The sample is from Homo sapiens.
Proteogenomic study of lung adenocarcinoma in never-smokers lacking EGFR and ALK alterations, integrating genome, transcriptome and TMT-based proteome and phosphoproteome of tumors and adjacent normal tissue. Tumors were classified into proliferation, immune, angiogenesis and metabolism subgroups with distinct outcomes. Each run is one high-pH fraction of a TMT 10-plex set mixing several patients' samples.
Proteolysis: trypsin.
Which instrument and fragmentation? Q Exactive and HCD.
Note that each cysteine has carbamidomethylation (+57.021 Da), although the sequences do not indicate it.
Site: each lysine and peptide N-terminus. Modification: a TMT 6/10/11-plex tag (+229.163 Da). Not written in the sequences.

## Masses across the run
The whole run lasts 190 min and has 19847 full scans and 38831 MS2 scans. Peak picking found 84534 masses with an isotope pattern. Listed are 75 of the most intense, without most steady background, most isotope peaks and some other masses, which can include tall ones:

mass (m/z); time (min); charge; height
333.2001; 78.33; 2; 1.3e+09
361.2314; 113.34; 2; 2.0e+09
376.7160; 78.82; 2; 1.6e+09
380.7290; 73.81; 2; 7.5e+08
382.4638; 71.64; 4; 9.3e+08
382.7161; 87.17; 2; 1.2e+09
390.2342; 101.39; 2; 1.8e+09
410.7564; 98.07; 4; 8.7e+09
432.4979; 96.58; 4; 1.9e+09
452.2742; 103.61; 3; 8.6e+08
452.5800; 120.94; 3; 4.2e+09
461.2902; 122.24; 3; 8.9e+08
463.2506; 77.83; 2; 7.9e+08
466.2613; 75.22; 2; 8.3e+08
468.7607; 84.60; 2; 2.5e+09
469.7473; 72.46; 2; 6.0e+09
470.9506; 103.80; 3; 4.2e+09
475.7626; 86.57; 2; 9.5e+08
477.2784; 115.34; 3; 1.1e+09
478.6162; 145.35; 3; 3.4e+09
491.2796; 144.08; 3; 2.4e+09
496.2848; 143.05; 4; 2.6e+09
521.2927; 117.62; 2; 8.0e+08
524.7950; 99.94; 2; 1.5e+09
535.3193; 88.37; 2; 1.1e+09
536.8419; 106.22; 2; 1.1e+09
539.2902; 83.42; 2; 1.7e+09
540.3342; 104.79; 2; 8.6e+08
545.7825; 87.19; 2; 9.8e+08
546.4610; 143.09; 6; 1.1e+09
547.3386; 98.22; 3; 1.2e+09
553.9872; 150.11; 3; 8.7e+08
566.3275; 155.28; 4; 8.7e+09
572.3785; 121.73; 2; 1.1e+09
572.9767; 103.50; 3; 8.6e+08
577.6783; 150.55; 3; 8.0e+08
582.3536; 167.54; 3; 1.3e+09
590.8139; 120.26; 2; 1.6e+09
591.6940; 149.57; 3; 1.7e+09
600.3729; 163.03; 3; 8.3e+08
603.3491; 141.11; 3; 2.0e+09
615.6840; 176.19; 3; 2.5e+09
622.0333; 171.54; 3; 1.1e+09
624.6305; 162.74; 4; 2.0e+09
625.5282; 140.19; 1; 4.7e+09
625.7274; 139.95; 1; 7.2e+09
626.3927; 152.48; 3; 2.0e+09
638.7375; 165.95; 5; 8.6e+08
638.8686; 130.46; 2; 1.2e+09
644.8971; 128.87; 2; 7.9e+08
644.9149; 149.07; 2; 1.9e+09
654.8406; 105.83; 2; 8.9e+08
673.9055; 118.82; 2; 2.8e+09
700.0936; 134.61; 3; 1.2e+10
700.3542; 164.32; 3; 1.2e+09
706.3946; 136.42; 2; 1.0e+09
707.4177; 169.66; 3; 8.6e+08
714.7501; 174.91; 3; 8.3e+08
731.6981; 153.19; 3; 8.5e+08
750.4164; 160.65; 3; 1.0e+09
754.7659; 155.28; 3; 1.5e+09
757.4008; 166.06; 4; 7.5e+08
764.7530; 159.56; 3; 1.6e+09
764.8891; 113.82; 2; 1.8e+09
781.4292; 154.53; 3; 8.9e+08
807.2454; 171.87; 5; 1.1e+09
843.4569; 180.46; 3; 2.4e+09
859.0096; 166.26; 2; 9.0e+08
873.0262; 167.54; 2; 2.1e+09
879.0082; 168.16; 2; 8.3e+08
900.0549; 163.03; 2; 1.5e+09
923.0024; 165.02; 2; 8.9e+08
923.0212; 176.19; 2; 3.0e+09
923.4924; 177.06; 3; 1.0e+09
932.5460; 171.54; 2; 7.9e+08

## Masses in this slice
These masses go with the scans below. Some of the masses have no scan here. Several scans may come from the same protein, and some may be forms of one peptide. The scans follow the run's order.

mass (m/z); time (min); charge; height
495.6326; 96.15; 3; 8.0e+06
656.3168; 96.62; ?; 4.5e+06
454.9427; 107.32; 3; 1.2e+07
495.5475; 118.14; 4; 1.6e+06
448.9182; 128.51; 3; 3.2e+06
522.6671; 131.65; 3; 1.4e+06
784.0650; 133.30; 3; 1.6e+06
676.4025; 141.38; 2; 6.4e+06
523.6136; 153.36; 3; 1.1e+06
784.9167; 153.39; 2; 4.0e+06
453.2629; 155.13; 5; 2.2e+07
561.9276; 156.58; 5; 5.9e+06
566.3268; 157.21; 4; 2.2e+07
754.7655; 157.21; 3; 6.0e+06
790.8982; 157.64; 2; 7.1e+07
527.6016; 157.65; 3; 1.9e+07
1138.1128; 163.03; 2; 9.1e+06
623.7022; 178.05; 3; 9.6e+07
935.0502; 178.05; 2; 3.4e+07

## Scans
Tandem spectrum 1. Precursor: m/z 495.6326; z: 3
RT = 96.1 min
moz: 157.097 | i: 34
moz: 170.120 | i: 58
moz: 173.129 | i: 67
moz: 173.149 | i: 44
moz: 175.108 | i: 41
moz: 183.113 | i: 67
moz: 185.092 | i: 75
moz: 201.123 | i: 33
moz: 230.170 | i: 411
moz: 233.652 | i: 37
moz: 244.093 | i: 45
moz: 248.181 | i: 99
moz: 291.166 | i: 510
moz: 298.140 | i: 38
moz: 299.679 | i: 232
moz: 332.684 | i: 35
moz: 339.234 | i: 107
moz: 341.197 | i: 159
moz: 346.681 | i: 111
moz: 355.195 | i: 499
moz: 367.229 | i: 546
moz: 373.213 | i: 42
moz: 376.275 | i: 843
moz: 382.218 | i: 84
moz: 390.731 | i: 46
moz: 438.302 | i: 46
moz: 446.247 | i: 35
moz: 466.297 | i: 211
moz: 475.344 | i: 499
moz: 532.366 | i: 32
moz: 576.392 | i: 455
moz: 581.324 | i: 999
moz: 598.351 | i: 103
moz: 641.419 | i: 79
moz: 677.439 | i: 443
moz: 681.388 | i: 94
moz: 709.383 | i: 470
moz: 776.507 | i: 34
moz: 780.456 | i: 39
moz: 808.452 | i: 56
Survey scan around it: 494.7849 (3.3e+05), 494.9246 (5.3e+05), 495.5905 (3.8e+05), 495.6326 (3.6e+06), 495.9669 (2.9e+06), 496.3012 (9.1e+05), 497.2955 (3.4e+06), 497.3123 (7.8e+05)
Putative peptide: HVDQVTTVK (very strong, 99%)
Peak annotations:
173.129	internal VT-CO
183.113	internal VT-H2O
201.123	internal VT
230.170	whole tag
233.652	b2++
244.093	internal DQ
291.166	b3++
339.234	a1
346.681	b4-NH3++
355.195	b4++
367.229	b1
376.275	y1
438.302	a2
446.247	b6-H2O++
466.297	b2
475.344	y2
576.392	y3
581.324	b3
677.439	y4
681.388	a4
709.383	b4
776.507	y5
780.456	a5
808.452	b5

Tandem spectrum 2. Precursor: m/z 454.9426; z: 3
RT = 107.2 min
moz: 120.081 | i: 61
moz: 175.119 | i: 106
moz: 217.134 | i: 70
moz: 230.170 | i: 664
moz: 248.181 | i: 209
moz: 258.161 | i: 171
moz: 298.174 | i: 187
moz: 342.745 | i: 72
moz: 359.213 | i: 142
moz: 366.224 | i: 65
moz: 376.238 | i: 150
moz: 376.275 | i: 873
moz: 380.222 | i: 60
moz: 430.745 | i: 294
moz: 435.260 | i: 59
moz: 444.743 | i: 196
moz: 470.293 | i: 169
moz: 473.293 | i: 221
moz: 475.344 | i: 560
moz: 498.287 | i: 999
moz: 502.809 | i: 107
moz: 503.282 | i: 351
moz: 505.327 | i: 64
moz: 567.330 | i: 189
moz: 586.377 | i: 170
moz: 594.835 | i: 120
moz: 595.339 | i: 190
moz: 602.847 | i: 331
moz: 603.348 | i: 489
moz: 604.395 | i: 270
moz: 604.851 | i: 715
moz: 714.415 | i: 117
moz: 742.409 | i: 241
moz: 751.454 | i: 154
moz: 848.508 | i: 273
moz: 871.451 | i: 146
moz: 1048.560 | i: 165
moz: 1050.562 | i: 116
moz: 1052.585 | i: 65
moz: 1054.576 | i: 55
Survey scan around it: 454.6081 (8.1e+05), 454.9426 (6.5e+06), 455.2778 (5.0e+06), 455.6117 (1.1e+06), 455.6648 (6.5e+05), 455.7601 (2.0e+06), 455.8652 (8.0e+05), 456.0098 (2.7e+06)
Putative peptide: ERPFEVK (very strong, 99%)
Peak annotations:
120.081	immonium F
230.170	whole tag
258.161	b2++
298.174	b3-NH3++
359.213	b1
376.275	y1
380.222	b4++
444.743	b5++
475.344	y2
498.287	b2-NH3
502.809	y6++
586.377	y3-H2O
595.339	b3-NH3
604.395	y3
742.409	b4-NH3
751.454	y4
848.508	y5
871.451	b5-NH3

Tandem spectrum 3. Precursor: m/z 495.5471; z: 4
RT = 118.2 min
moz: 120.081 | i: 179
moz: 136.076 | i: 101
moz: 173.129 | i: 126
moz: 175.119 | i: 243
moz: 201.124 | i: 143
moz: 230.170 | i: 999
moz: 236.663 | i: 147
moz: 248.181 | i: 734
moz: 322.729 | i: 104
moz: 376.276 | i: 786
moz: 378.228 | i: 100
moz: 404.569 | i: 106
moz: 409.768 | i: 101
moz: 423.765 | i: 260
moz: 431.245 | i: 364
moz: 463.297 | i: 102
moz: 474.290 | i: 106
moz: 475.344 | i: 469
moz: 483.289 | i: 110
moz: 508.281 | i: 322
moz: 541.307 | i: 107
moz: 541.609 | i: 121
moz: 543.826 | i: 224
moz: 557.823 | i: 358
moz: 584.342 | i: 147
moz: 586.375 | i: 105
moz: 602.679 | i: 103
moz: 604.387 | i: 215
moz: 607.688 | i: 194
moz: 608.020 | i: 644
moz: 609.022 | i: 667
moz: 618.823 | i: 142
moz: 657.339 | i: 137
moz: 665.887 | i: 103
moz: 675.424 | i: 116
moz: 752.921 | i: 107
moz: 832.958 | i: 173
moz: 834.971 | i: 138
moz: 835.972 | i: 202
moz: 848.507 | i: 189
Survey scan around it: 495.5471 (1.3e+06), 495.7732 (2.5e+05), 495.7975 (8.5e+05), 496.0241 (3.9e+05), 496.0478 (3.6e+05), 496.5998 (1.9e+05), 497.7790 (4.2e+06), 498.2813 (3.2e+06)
Against scan 2, the neutral mass is about 616.35 Da heavier. Recurring here: scan 2's y1, y2, y3 and y5. Moved by the same mass, divided by the ion's charge: scan 2's b5++ to 752.921 (b8++ here).
Putative peptide: GKW[Oxidation]ERPFEVK (strong, 85%); else GKWERP[Oxidation]FEVK (very weak, 5%)
Peak annotations (best match):
120.081	immonium F
230.170	whole tag
322.729	b2++
376.276	y1
423.765	b3++
475.344	y2
557.823	b5-NH3++
586.375	y3-H2O
604.387	y3
752.921	b8++
848.507	y5

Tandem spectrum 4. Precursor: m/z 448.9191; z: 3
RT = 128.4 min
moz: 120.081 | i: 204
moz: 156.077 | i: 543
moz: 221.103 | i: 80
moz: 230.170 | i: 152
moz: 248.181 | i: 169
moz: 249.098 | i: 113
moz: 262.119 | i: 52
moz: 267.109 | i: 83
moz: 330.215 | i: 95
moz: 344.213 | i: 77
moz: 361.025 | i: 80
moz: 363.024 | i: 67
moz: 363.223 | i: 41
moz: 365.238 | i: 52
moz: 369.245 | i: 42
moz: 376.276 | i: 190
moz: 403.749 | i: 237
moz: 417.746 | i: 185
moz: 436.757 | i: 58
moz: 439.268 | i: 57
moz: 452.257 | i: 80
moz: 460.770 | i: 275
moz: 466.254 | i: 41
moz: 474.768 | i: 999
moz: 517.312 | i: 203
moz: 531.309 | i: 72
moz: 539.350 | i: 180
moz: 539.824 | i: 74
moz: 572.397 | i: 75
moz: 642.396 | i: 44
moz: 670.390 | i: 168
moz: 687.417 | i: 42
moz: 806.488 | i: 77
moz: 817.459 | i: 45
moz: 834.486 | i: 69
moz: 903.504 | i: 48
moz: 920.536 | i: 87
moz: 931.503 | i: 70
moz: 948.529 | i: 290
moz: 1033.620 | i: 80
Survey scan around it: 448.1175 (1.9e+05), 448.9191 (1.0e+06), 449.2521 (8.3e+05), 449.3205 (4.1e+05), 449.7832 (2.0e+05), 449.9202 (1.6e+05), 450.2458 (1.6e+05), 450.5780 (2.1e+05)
Putative peptide: RLGMFNIQH (very strong, 98%)
Peak annotations:
120.081	immonium F
156.077	y1
230.170	whole tag
262.119	internal FN
267.109	y2-NH3
344.213	b4++
417.746	b5++
466.254	b6-NH3++
474.768	b6++
531.309	b7++
539.350	b3-NH3
670.390	b4-NH3
687.417	b4
806.488	a5
817.459	b5-NH3
834.486	b5
920.536	a6
931.503	b6-NH3
948.529	b6

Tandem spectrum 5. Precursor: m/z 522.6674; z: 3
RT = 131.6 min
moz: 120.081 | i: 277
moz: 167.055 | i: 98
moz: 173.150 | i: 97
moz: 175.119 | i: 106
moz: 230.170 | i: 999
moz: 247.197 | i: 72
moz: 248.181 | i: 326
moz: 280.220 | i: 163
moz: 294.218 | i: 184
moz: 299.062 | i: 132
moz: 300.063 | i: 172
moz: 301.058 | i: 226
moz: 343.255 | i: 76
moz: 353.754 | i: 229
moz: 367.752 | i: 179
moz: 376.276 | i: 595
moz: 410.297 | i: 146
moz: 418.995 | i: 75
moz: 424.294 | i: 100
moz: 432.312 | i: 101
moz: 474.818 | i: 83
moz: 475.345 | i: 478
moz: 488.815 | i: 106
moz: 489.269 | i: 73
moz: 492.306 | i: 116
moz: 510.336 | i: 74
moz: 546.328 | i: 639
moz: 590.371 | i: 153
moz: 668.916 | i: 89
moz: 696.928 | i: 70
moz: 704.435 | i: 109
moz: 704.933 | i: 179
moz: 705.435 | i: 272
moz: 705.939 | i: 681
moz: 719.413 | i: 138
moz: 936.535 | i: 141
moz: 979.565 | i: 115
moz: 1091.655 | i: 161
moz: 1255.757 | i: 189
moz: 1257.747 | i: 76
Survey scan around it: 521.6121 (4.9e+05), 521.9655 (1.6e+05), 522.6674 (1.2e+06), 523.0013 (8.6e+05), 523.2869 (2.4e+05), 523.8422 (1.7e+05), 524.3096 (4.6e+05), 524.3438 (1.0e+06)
Putative peptide: KFLEDVK (very strong, 99%)
Peak annotations:
120.081	immonium F
230.170	whole tag
294.218	b1++
367.752	b2++
376.276	y1
424.294	b3++
475.345	y2
488.815	b4++
546.328	b5++
590.371	y3
719.413	y4
979.565	y6
1091.655	b5

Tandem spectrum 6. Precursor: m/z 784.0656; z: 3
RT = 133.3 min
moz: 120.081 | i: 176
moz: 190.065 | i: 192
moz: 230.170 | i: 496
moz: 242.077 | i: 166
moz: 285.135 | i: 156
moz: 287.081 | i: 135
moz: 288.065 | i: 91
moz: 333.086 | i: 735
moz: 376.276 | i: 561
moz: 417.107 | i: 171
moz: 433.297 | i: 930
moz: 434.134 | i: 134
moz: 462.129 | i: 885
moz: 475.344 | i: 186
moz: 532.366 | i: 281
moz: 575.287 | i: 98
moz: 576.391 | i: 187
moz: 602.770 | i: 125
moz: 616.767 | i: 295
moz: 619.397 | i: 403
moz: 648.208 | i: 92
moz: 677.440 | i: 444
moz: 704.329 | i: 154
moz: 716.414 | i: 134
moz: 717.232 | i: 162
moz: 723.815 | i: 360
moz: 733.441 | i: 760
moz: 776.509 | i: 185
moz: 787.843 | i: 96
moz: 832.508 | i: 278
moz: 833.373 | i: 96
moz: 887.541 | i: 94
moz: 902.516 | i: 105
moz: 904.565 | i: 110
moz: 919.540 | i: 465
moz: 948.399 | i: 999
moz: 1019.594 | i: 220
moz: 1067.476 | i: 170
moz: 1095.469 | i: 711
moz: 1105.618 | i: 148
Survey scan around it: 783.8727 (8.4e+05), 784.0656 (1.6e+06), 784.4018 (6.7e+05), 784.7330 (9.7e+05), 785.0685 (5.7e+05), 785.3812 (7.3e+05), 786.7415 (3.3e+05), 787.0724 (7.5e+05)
Against scan 1, the neutral mass is about 865.30 Da heavier. The peaks in common include scan 1's y1, y2, y3, y4 and y5. Moved by the same mass, divided by the ion's charge: scan 1's b3++ to 723.815 (b10++ here), b4++ to 787.843 (b11++ here).
Putative peptide: DTEEEDFHVDQVTTVK (very strong, 99%)
Peak annotations:
120.081	immonium F
230.170	whole tag
285.135	internal FH
376.276	y1
475.344	y2
575.287	b3
576.391	y3
616.767	b8++
677.440	y4
704.329	b4
723.815	b10++
776.509	y5
787.843	b11++
833.373	b5
887.541	y6-NH3
904.565	y6
948.399	b6
1019.594	y7
1067.476	a7
1095.469	b7

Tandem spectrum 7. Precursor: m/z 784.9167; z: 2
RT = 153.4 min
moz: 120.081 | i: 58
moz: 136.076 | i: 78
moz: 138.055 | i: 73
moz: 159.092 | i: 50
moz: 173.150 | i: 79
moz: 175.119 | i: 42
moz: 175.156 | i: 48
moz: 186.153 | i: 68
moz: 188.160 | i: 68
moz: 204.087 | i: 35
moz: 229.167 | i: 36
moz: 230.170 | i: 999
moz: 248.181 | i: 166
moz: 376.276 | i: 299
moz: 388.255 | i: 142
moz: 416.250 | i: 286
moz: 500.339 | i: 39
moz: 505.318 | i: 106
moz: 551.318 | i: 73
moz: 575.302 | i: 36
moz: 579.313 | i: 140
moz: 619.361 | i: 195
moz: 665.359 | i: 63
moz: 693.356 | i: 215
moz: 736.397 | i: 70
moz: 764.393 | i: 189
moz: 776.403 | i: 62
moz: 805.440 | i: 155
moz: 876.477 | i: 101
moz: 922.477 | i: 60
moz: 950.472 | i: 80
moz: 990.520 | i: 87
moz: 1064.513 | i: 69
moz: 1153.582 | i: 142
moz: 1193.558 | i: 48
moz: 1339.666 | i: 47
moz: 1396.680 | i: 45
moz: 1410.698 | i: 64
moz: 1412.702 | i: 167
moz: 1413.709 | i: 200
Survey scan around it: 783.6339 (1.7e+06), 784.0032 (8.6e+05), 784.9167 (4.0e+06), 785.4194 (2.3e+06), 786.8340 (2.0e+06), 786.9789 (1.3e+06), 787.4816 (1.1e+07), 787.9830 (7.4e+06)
Putative peptide: WYNAWNEK (very strong, 99%)
Peak annotations:
136.076	immonium Y
159.092	immonium W
230.170	whole tag
376.276	y1
388.255	a1
416.250	b1
505.318	y2
551.318	a2
579.313	b2
619.361	y3
665.359	a3
693.356	b3
736.397	a4
764.393	b4
776.403	prec-NH3++
805.440	y4
876.477	y5
922.477	a5
950.472	b5
990.520	y6
1064.513	b6
1153.582	y7
1193.558	b7

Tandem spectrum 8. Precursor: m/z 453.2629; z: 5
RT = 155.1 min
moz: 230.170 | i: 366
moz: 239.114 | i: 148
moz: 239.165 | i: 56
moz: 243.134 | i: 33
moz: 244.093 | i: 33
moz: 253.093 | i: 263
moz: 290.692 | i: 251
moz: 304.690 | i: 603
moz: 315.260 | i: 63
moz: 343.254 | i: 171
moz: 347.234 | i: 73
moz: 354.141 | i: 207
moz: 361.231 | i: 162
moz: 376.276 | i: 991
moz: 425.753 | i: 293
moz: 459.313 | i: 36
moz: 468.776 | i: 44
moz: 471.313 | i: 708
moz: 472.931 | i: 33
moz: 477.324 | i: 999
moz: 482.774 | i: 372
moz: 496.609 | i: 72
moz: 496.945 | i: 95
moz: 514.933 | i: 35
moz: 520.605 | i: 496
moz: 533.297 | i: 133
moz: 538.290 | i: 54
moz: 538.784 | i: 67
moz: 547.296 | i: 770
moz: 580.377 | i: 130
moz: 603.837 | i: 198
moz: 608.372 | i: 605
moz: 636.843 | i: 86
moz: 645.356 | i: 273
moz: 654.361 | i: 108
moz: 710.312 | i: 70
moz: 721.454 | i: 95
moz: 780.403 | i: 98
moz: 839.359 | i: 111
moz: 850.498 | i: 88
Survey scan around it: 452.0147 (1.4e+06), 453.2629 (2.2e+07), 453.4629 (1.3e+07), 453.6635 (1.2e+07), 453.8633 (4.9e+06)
Putative peptide: LQHLENELTHDIITK (very strong, 99%)
Peak annotations:
230.170	whole tag
239.114	internal TH
239.165	y2++
243.134	internal LE
244.093	internal EN
253.093	internal HD
304.690	b3++
315.260	a1
343.254	b1
354.141	internal THD
361.231	b4++
376.276	y1
425.753	b5++
459.313	y2-H2O
471.313	b2
477.324	y2
482.774	b6++
520.605	b11+++
538.290	b7-H2O++
538.784	b7-NH3++
547.296	b7++
580.377	a3
603.837	b8++
608.372	b3
645.356	b9-H2O++
654.361	b9++
721.454	b4
780.403	b11++
850.498	b5

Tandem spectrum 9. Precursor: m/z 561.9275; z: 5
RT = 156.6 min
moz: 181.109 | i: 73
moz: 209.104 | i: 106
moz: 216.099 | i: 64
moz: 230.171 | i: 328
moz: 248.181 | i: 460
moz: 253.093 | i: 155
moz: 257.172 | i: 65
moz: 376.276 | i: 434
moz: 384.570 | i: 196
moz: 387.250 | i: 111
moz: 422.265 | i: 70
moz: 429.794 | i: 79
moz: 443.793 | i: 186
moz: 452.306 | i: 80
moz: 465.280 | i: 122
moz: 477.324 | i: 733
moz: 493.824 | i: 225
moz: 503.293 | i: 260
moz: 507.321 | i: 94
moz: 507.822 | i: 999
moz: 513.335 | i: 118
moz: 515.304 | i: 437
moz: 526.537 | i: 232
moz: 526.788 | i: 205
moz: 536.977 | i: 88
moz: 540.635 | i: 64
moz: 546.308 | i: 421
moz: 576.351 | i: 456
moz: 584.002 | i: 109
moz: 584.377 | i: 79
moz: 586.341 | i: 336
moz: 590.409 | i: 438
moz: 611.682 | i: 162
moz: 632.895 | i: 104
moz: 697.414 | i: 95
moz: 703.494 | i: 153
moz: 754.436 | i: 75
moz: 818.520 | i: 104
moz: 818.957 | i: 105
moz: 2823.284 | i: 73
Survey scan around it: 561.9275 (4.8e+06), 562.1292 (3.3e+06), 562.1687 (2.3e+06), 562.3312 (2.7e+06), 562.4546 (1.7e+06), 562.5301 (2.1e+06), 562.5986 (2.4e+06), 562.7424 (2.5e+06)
Relative to scan 8, the neutral mass is about 543.32 Da heavier. Shared peaks include scan 8's y1 and y2. Shifted by that mass, divided by the ion's charge: that scan's b3++ to 576.351 (b6++ here), b4++ to 632.895 (b7++ here), b5++ to 697.414 (b8++ here), b6++ to 754.436 (b9++ here), b7++ to 818.957 (b10++ here).
Putative peptide: EGKLQHLENELTHDIITK (very strong, 99%)
Peak annotations:
230.171	whole tag
253.093	internal HD
376.276	y1
384.570	b6+++
387.250	b3++
422.265	b7+++
443.793	b4++
465.280	b8+++
477.324	y2
503.293	b9+++
507.822	b5++
546.308	b10+++
576.351	b6++
584.002	b11+++
590.409	y3
632.895	b7++
697.414	b8++
703.494	y4
754.436	b9++
818.520	y5
818.957	b10++

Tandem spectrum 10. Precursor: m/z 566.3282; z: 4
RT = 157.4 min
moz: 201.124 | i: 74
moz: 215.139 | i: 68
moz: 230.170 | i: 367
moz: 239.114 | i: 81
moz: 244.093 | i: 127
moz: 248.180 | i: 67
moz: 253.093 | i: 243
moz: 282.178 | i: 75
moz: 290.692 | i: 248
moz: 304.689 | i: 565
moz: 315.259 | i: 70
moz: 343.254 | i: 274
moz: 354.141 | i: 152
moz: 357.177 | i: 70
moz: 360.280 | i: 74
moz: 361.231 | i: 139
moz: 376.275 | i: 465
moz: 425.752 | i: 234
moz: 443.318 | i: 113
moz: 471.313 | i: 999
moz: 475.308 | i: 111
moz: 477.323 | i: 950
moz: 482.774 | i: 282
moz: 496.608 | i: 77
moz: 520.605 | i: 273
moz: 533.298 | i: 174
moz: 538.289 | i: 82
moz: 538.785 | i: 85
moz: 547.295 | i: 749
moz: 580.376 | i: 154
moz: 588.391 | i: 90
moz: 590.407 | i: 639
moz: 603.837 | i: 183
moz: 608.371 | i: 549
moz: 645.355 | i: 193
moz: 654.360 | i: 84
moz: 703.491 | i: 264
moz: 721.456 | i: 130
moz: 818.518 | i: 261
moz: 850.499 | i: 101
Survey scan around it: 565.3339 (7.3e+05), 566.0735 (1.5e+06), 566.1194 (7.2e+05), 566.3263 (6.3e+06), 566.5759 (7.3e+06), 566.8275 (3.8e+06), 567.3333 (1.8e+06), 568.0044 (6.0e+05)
Same neutral mass as scan 8, at another charge, but 2 min later. Shared peaks include scan 8's b5++, b6++, b7++, b8++, b9++, b11+++, y1 and y2.
Putative peptide: LQHLENELTHDIITK (very strong, 99%)
Peak annotations:
215.139	internal LT
230.170	whole tag
239.114	internal TH
244.093	internal EN
253.093	internal HD
304.689	b3++
315.259	a1
343.254	b1
354.141	internal THD
357.177	internal LEN
361.231	b4++
376.275	y1
425.752	b5++
443.318	a2
471.313	b2
477.323	y2
482.774	b6++
520.605	b11+++
538.289	b7-H2O++
538.785	b7-NH3++
547.295	b7++
580.376	a3
590.407	y3
603.837	b8++
608.371	b3
645.355	b9-H2O++
654.360	b9++
703.491	y4
721.456	b4
818.518	y5
850.499	b5

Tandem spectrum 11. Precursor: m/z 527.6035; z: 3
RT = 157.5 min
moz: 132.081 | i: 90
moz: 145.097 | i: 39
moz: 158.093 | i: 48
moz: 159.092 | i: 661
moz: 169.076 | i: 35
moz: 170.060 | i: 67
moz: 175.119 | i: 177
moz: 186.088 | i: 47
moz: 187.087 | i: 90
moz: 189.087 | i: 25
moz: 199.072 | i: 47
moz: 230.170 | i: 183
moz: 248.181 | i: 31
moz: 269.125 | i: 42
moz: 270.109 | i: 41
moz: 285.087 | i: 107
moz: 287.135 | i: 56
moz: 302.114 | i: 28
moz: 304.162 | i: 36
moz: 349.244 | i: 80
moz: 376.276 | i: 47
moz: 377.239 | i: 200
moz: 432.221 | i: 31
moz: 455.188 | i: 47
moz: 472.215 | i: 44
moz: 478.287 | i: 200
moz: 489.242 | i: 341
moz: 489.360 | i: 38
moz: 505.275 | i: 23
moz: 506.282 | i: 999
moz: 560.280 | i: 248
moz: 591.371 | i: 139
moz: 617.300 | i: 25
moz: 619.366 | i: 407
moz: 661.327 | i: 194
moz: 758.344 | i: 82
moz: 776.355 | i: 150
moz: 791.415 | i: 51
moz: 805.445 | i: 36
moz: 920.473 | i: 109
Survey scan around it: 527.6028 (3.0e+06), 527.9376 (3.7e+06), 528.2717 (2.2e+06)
Putative peptide: FEIWDTAGQER (very strong, 99%)
Peak annotations:
158.093	y1-NH3
159.092	immonium W
175.119	y1
186.088	internal GQ
230.170	whole tag
287.135	y2-NH3
302.114	internal WD
304.162	y2
349.244	a1
377.239	b1
432.221	y3
472.215	y4-NH3
478.287	a2
489.242	y4
506.282	b2
560.280	y5
591.371	a3
619.366	b3
661.327	y6
758.344	y7-H2O
776.355	y7
805.445	b4
920.473	b5

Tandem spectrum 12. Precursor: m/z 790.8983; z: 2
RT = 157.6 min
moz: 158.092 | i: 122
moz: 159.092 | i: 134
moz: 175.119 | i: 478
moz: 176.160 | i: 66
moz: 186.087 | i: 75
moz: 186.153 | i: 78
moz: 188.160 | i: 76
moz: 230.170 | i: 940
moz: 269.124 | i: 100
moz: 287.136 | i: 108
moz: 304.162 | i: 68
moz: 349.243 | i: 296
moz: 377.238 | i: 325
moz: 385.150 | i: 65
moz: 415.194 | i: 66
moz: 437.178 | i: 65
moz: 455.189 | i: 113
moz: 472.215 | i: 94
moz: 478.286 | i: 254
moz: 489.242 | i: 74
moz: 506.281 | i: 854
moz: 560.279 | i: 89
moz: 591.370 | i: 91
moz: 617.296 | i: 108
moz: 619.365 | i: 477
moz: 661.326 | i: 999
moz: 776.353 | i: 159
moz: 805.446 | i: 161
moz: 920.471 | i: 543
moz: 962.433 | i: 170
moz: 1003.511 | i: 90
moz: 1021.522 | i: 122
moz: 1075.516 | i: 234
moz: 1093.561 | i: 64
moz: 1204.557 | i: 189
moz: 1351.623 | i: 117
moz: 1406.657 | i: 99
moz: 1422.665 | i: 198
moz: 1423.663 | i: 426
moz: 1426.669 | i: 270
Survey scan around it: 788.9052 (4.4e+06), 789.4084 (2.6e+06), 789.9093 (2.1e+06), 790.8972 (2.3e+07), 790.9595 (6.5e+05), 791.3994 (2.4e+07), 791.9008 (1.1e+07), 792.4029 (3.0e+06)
Same neutral mass as scan 11, at another charge and at about the same time. Shared peaks include that scan's b4, b5, y1, y2, y4, y5, y6 and y7.
Putative peptide: FEIWDTAGQER (very strong, 99%)
Peak annotations:
158.092	y1-NH3
159.092	immonium W
175.119	y1
186.087	internal GQ
230.170	whole tag
287.136	y2-NH3
304.162	y2
349.243	a1
377.238	b1
415.194	y3-NH3
472.215	y4-NH3
478.286	a2
489.242	y4
506.281	b2
560.279	y5
591.370	a3
619.365	b3
661.326	y6
776.353	y7
805.446	b4
920.471	b5
962.433	y8
1003.511	b6-H2O
1021.522	b6
1075.516	y9
1204.557	y10

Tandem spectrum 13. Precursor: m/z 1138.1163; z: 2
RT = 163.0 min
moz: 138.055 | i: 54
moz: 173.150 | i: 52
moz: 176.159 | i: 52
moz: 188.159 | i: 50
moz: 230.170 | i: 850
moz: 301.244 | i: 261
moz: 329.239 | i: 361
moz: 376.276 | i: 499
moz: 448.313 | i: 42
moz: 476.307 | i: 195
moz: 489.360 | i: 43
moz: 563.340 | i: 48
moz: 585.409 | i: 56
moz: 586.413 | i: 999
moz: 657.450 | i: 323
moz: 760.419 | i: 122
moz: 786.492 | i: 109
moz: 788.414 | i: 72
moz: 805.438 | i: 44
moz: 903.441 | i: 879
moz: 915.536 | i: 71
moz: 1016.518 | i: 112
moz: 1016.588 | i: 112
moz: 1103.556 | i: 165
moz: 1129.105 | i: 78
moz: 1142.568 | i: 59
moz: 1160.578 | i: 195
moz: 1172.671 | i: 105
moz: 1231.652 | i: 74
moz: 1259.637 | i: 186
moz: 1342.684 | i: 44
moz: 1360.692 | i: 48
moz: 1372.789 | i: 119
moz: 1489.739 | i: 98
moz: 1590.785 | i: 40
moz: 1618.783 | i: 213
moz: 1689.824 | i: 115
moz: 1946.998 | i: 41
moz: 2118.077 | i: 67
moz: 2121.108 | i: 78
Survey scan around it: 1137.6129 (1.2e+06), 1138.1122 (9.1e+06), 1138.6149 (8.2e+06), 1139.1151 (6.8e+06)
Putative peptide: VFSN[Ammonia-loss]GADLSGVTEEAPLK (moderate, 70%)
Peak annotations:
230.170	whole tag
301.244	a1
329.239	b1
376.276	y1
448.313	a2
476.307	b2
489.360	y2
563.340	b3
586.413	y3
657.450	y4
760.419	a6
786.492	y5
788.414	b6
903.441	b7
915.536	y6
1016.518	b8
1016.588	y7
1103.556	b9
1129.105	prec-H2O++
1142.568	b10-H2O
1160.578	b10
1172.671	y9
1231.652	a11
1259.637	b11
1342.684	b12-H2O
1360.692	b12
1372.789	y11
1489.739	b13
1590.785	a14
1618.783	b14
1689.824	b15
1946.998	y17

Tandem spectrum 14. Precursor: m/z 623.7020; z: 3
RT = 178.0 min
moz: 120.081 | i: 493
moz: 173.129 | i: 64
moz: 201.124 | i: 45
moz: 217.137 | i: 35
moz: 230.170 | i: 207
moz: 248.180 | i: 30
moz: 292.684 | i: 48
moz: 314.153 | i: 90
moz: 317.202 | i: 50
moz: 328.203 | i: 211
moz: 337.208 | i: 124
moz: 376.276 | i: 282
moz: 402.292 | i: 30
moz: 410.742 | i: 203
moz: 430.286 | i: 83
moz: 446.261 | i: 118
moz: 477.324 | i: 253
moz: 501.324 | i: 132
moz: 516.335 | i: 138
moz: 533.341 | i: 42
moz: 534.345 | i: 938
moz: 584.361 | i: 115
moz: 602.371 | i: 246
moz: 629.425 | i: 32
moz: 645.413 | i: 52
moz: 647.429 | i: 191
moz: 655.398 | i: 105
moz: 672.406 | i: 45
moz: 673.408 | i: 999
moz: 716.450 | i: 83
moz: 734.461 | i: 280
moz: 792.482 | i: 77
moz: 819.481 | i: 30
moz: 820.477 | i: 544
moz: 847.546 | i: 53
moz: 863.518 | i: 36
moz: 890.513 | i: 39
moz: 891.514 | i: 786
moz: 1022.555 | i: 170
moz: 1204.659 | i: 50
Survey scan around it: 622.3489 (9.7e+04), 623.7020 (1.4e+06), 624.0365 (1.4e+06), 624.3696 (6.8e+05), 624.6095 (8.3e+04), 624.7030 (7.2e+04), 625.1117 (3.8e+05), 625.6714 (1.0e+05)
Putative peptide: SIATAFAMLSLGTK (very strong, 99%)
Peak annotations:
120.081	immonium F
173.129	internal LS-CO
201.124	internal LS
230.170	whole tag
317.202	b1
376.276	y1
402.292	a2
430.286	b2
477.324	y2
501.324	b3
516.335	y3-H2O
534.345	y3
584.361	b4-H2O
602.371	b4
645.413	a5
647.429	y4
655.398	b5-H2O
673.408	b5
716.450	y5-H2O
734.461	y5
792.482	a6
820.477	b6
847.546	y6
863.518	a7
891.514	b7
1022.555	b8
1204.659	b10-H2O

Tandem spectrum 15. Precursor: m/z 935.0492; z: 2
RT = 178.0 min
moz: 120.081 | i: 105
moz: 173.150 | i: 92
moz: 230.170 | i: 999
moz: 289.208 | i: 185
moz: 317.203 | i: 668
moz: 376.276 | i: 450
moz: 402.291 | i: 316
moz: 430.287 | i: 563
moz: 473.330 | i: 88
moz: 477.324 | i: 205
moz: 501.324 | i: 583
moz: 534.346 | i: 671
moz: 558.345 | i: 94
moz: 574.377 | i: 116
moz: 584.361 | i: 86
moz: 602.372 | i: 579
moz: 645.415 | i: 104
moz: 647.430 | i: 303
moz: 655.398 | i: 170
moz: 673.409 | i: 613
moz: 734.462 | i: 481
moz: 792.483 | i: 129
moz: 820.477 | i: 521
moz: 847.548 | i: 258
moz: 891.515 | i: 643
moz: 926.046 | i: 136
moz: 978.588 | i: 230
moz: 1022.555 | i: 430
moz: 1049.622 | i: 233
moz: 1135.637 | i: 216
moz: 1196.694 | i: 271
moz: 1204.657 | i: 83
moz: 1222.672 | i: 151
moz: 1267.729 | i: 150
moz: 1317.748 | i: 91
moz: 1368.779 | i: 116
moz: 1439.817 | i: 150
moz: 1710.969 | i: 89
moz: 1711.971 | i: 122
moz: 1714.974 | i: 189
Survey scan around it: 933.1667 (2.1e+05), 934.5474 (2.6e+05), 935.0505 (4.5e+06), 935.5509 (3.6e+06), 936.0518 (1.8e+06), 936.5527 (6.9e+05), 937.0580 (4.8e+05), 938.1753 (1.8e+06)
Same neutral mass as scan 14, at another charge and at about the same time. Shared peaks include that scan's b7, b8, y1, y2, y3, y4, y5 and y6.
Putative peptide: SIATAFAMLSLGTK (very strong, 99%)
Peak annotations:
120.081	immonium F
230.170	whole tag
289.208	a1
317.203	b1
376.276	y1
402.291	a2
430.287	b2
473.330	a3
477.324	y2
501.324	b3
534.346	y3
574.377	a4
584.361	b4-H2O
602.372	b4
645.415	a5
647.430	y4
655.398	b5-H2O
673.409	b5
734.462	y5
792.483	a6
820.477	b6
847.548	y6
891.515	b7
926.046	prec-H2O++
978.588	y7
1022.555	b8
1049.622	y8
1135.637	b9
1196.694	y9
1204.657	b10-H2O
1222.672	b10
1267.729	y10
1317.748	b11-H2O
1368.779	y11
1439.817	y12

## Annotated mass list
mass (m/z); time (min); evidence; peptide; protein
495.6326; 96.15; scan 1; HVDQVTTVK; SERPINA1
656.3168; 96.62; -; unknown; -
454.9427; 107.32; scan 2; ERPFEVK; SERPINA1
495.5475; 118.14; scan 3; GKW[Oxidation]ERPFEVK (site uncertain); SERPINA1
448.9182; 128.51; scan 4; RLGMFNIQH; SERPINA1
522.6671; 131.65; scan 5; KFLEDVK; SERPINA1
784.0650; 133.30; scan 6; DTEEEDFHVDQVTTVK; SERPINA1
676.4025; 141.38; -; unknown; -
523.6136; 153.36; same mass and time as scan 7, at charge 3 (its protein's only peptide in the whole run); WYNAWNEK; CXCL14 (rests on one peptide)
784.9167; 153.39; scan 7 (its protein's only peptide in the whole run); WYNAWNEK; CXCL14 (rests on one peptide)
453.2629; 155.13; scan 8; LQHLENELTHDIITK; SERPINA1
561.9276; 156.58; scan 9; EGKLQHLENELTHDIITK; SERPINA1
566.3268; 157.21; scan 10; LQHLENELTHDIITK; SERPINA1
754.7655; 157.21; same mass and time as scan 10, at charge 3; LQHLENELTHDIITK; SERPINA1
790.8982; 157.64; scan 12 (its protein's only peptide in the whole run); FEIWDTAGQER; RAB5B (or a close relative) (rests on one peptide)
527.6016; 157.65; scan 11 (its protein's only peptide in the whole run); FEIWDTAGQER; RAB5B (or a close relative) (rests on one peptide)
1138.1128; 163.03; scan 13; VFSN[Ammonia-loss]GADLSGVTEEAPLK (uncertain); SERPINA1, if the peptide is right
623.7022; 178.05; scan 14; SIATAFAMLSLGTK; SERPINA1
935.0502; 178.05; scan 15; SIATAFAMLSLGTK; SERPINA1

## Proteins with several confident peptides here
- Scans 1, 2, 3, 4, 5, 6, 8, 9, 10, 14 and 15: 9 peptides of Alpha-1-antitrypsin (SERPINA1, P01009). These scans cover residues 80-93, 153-159, 216-241, 247-255 and 281-298 of its 418 residues. Scan 13 may belong here too.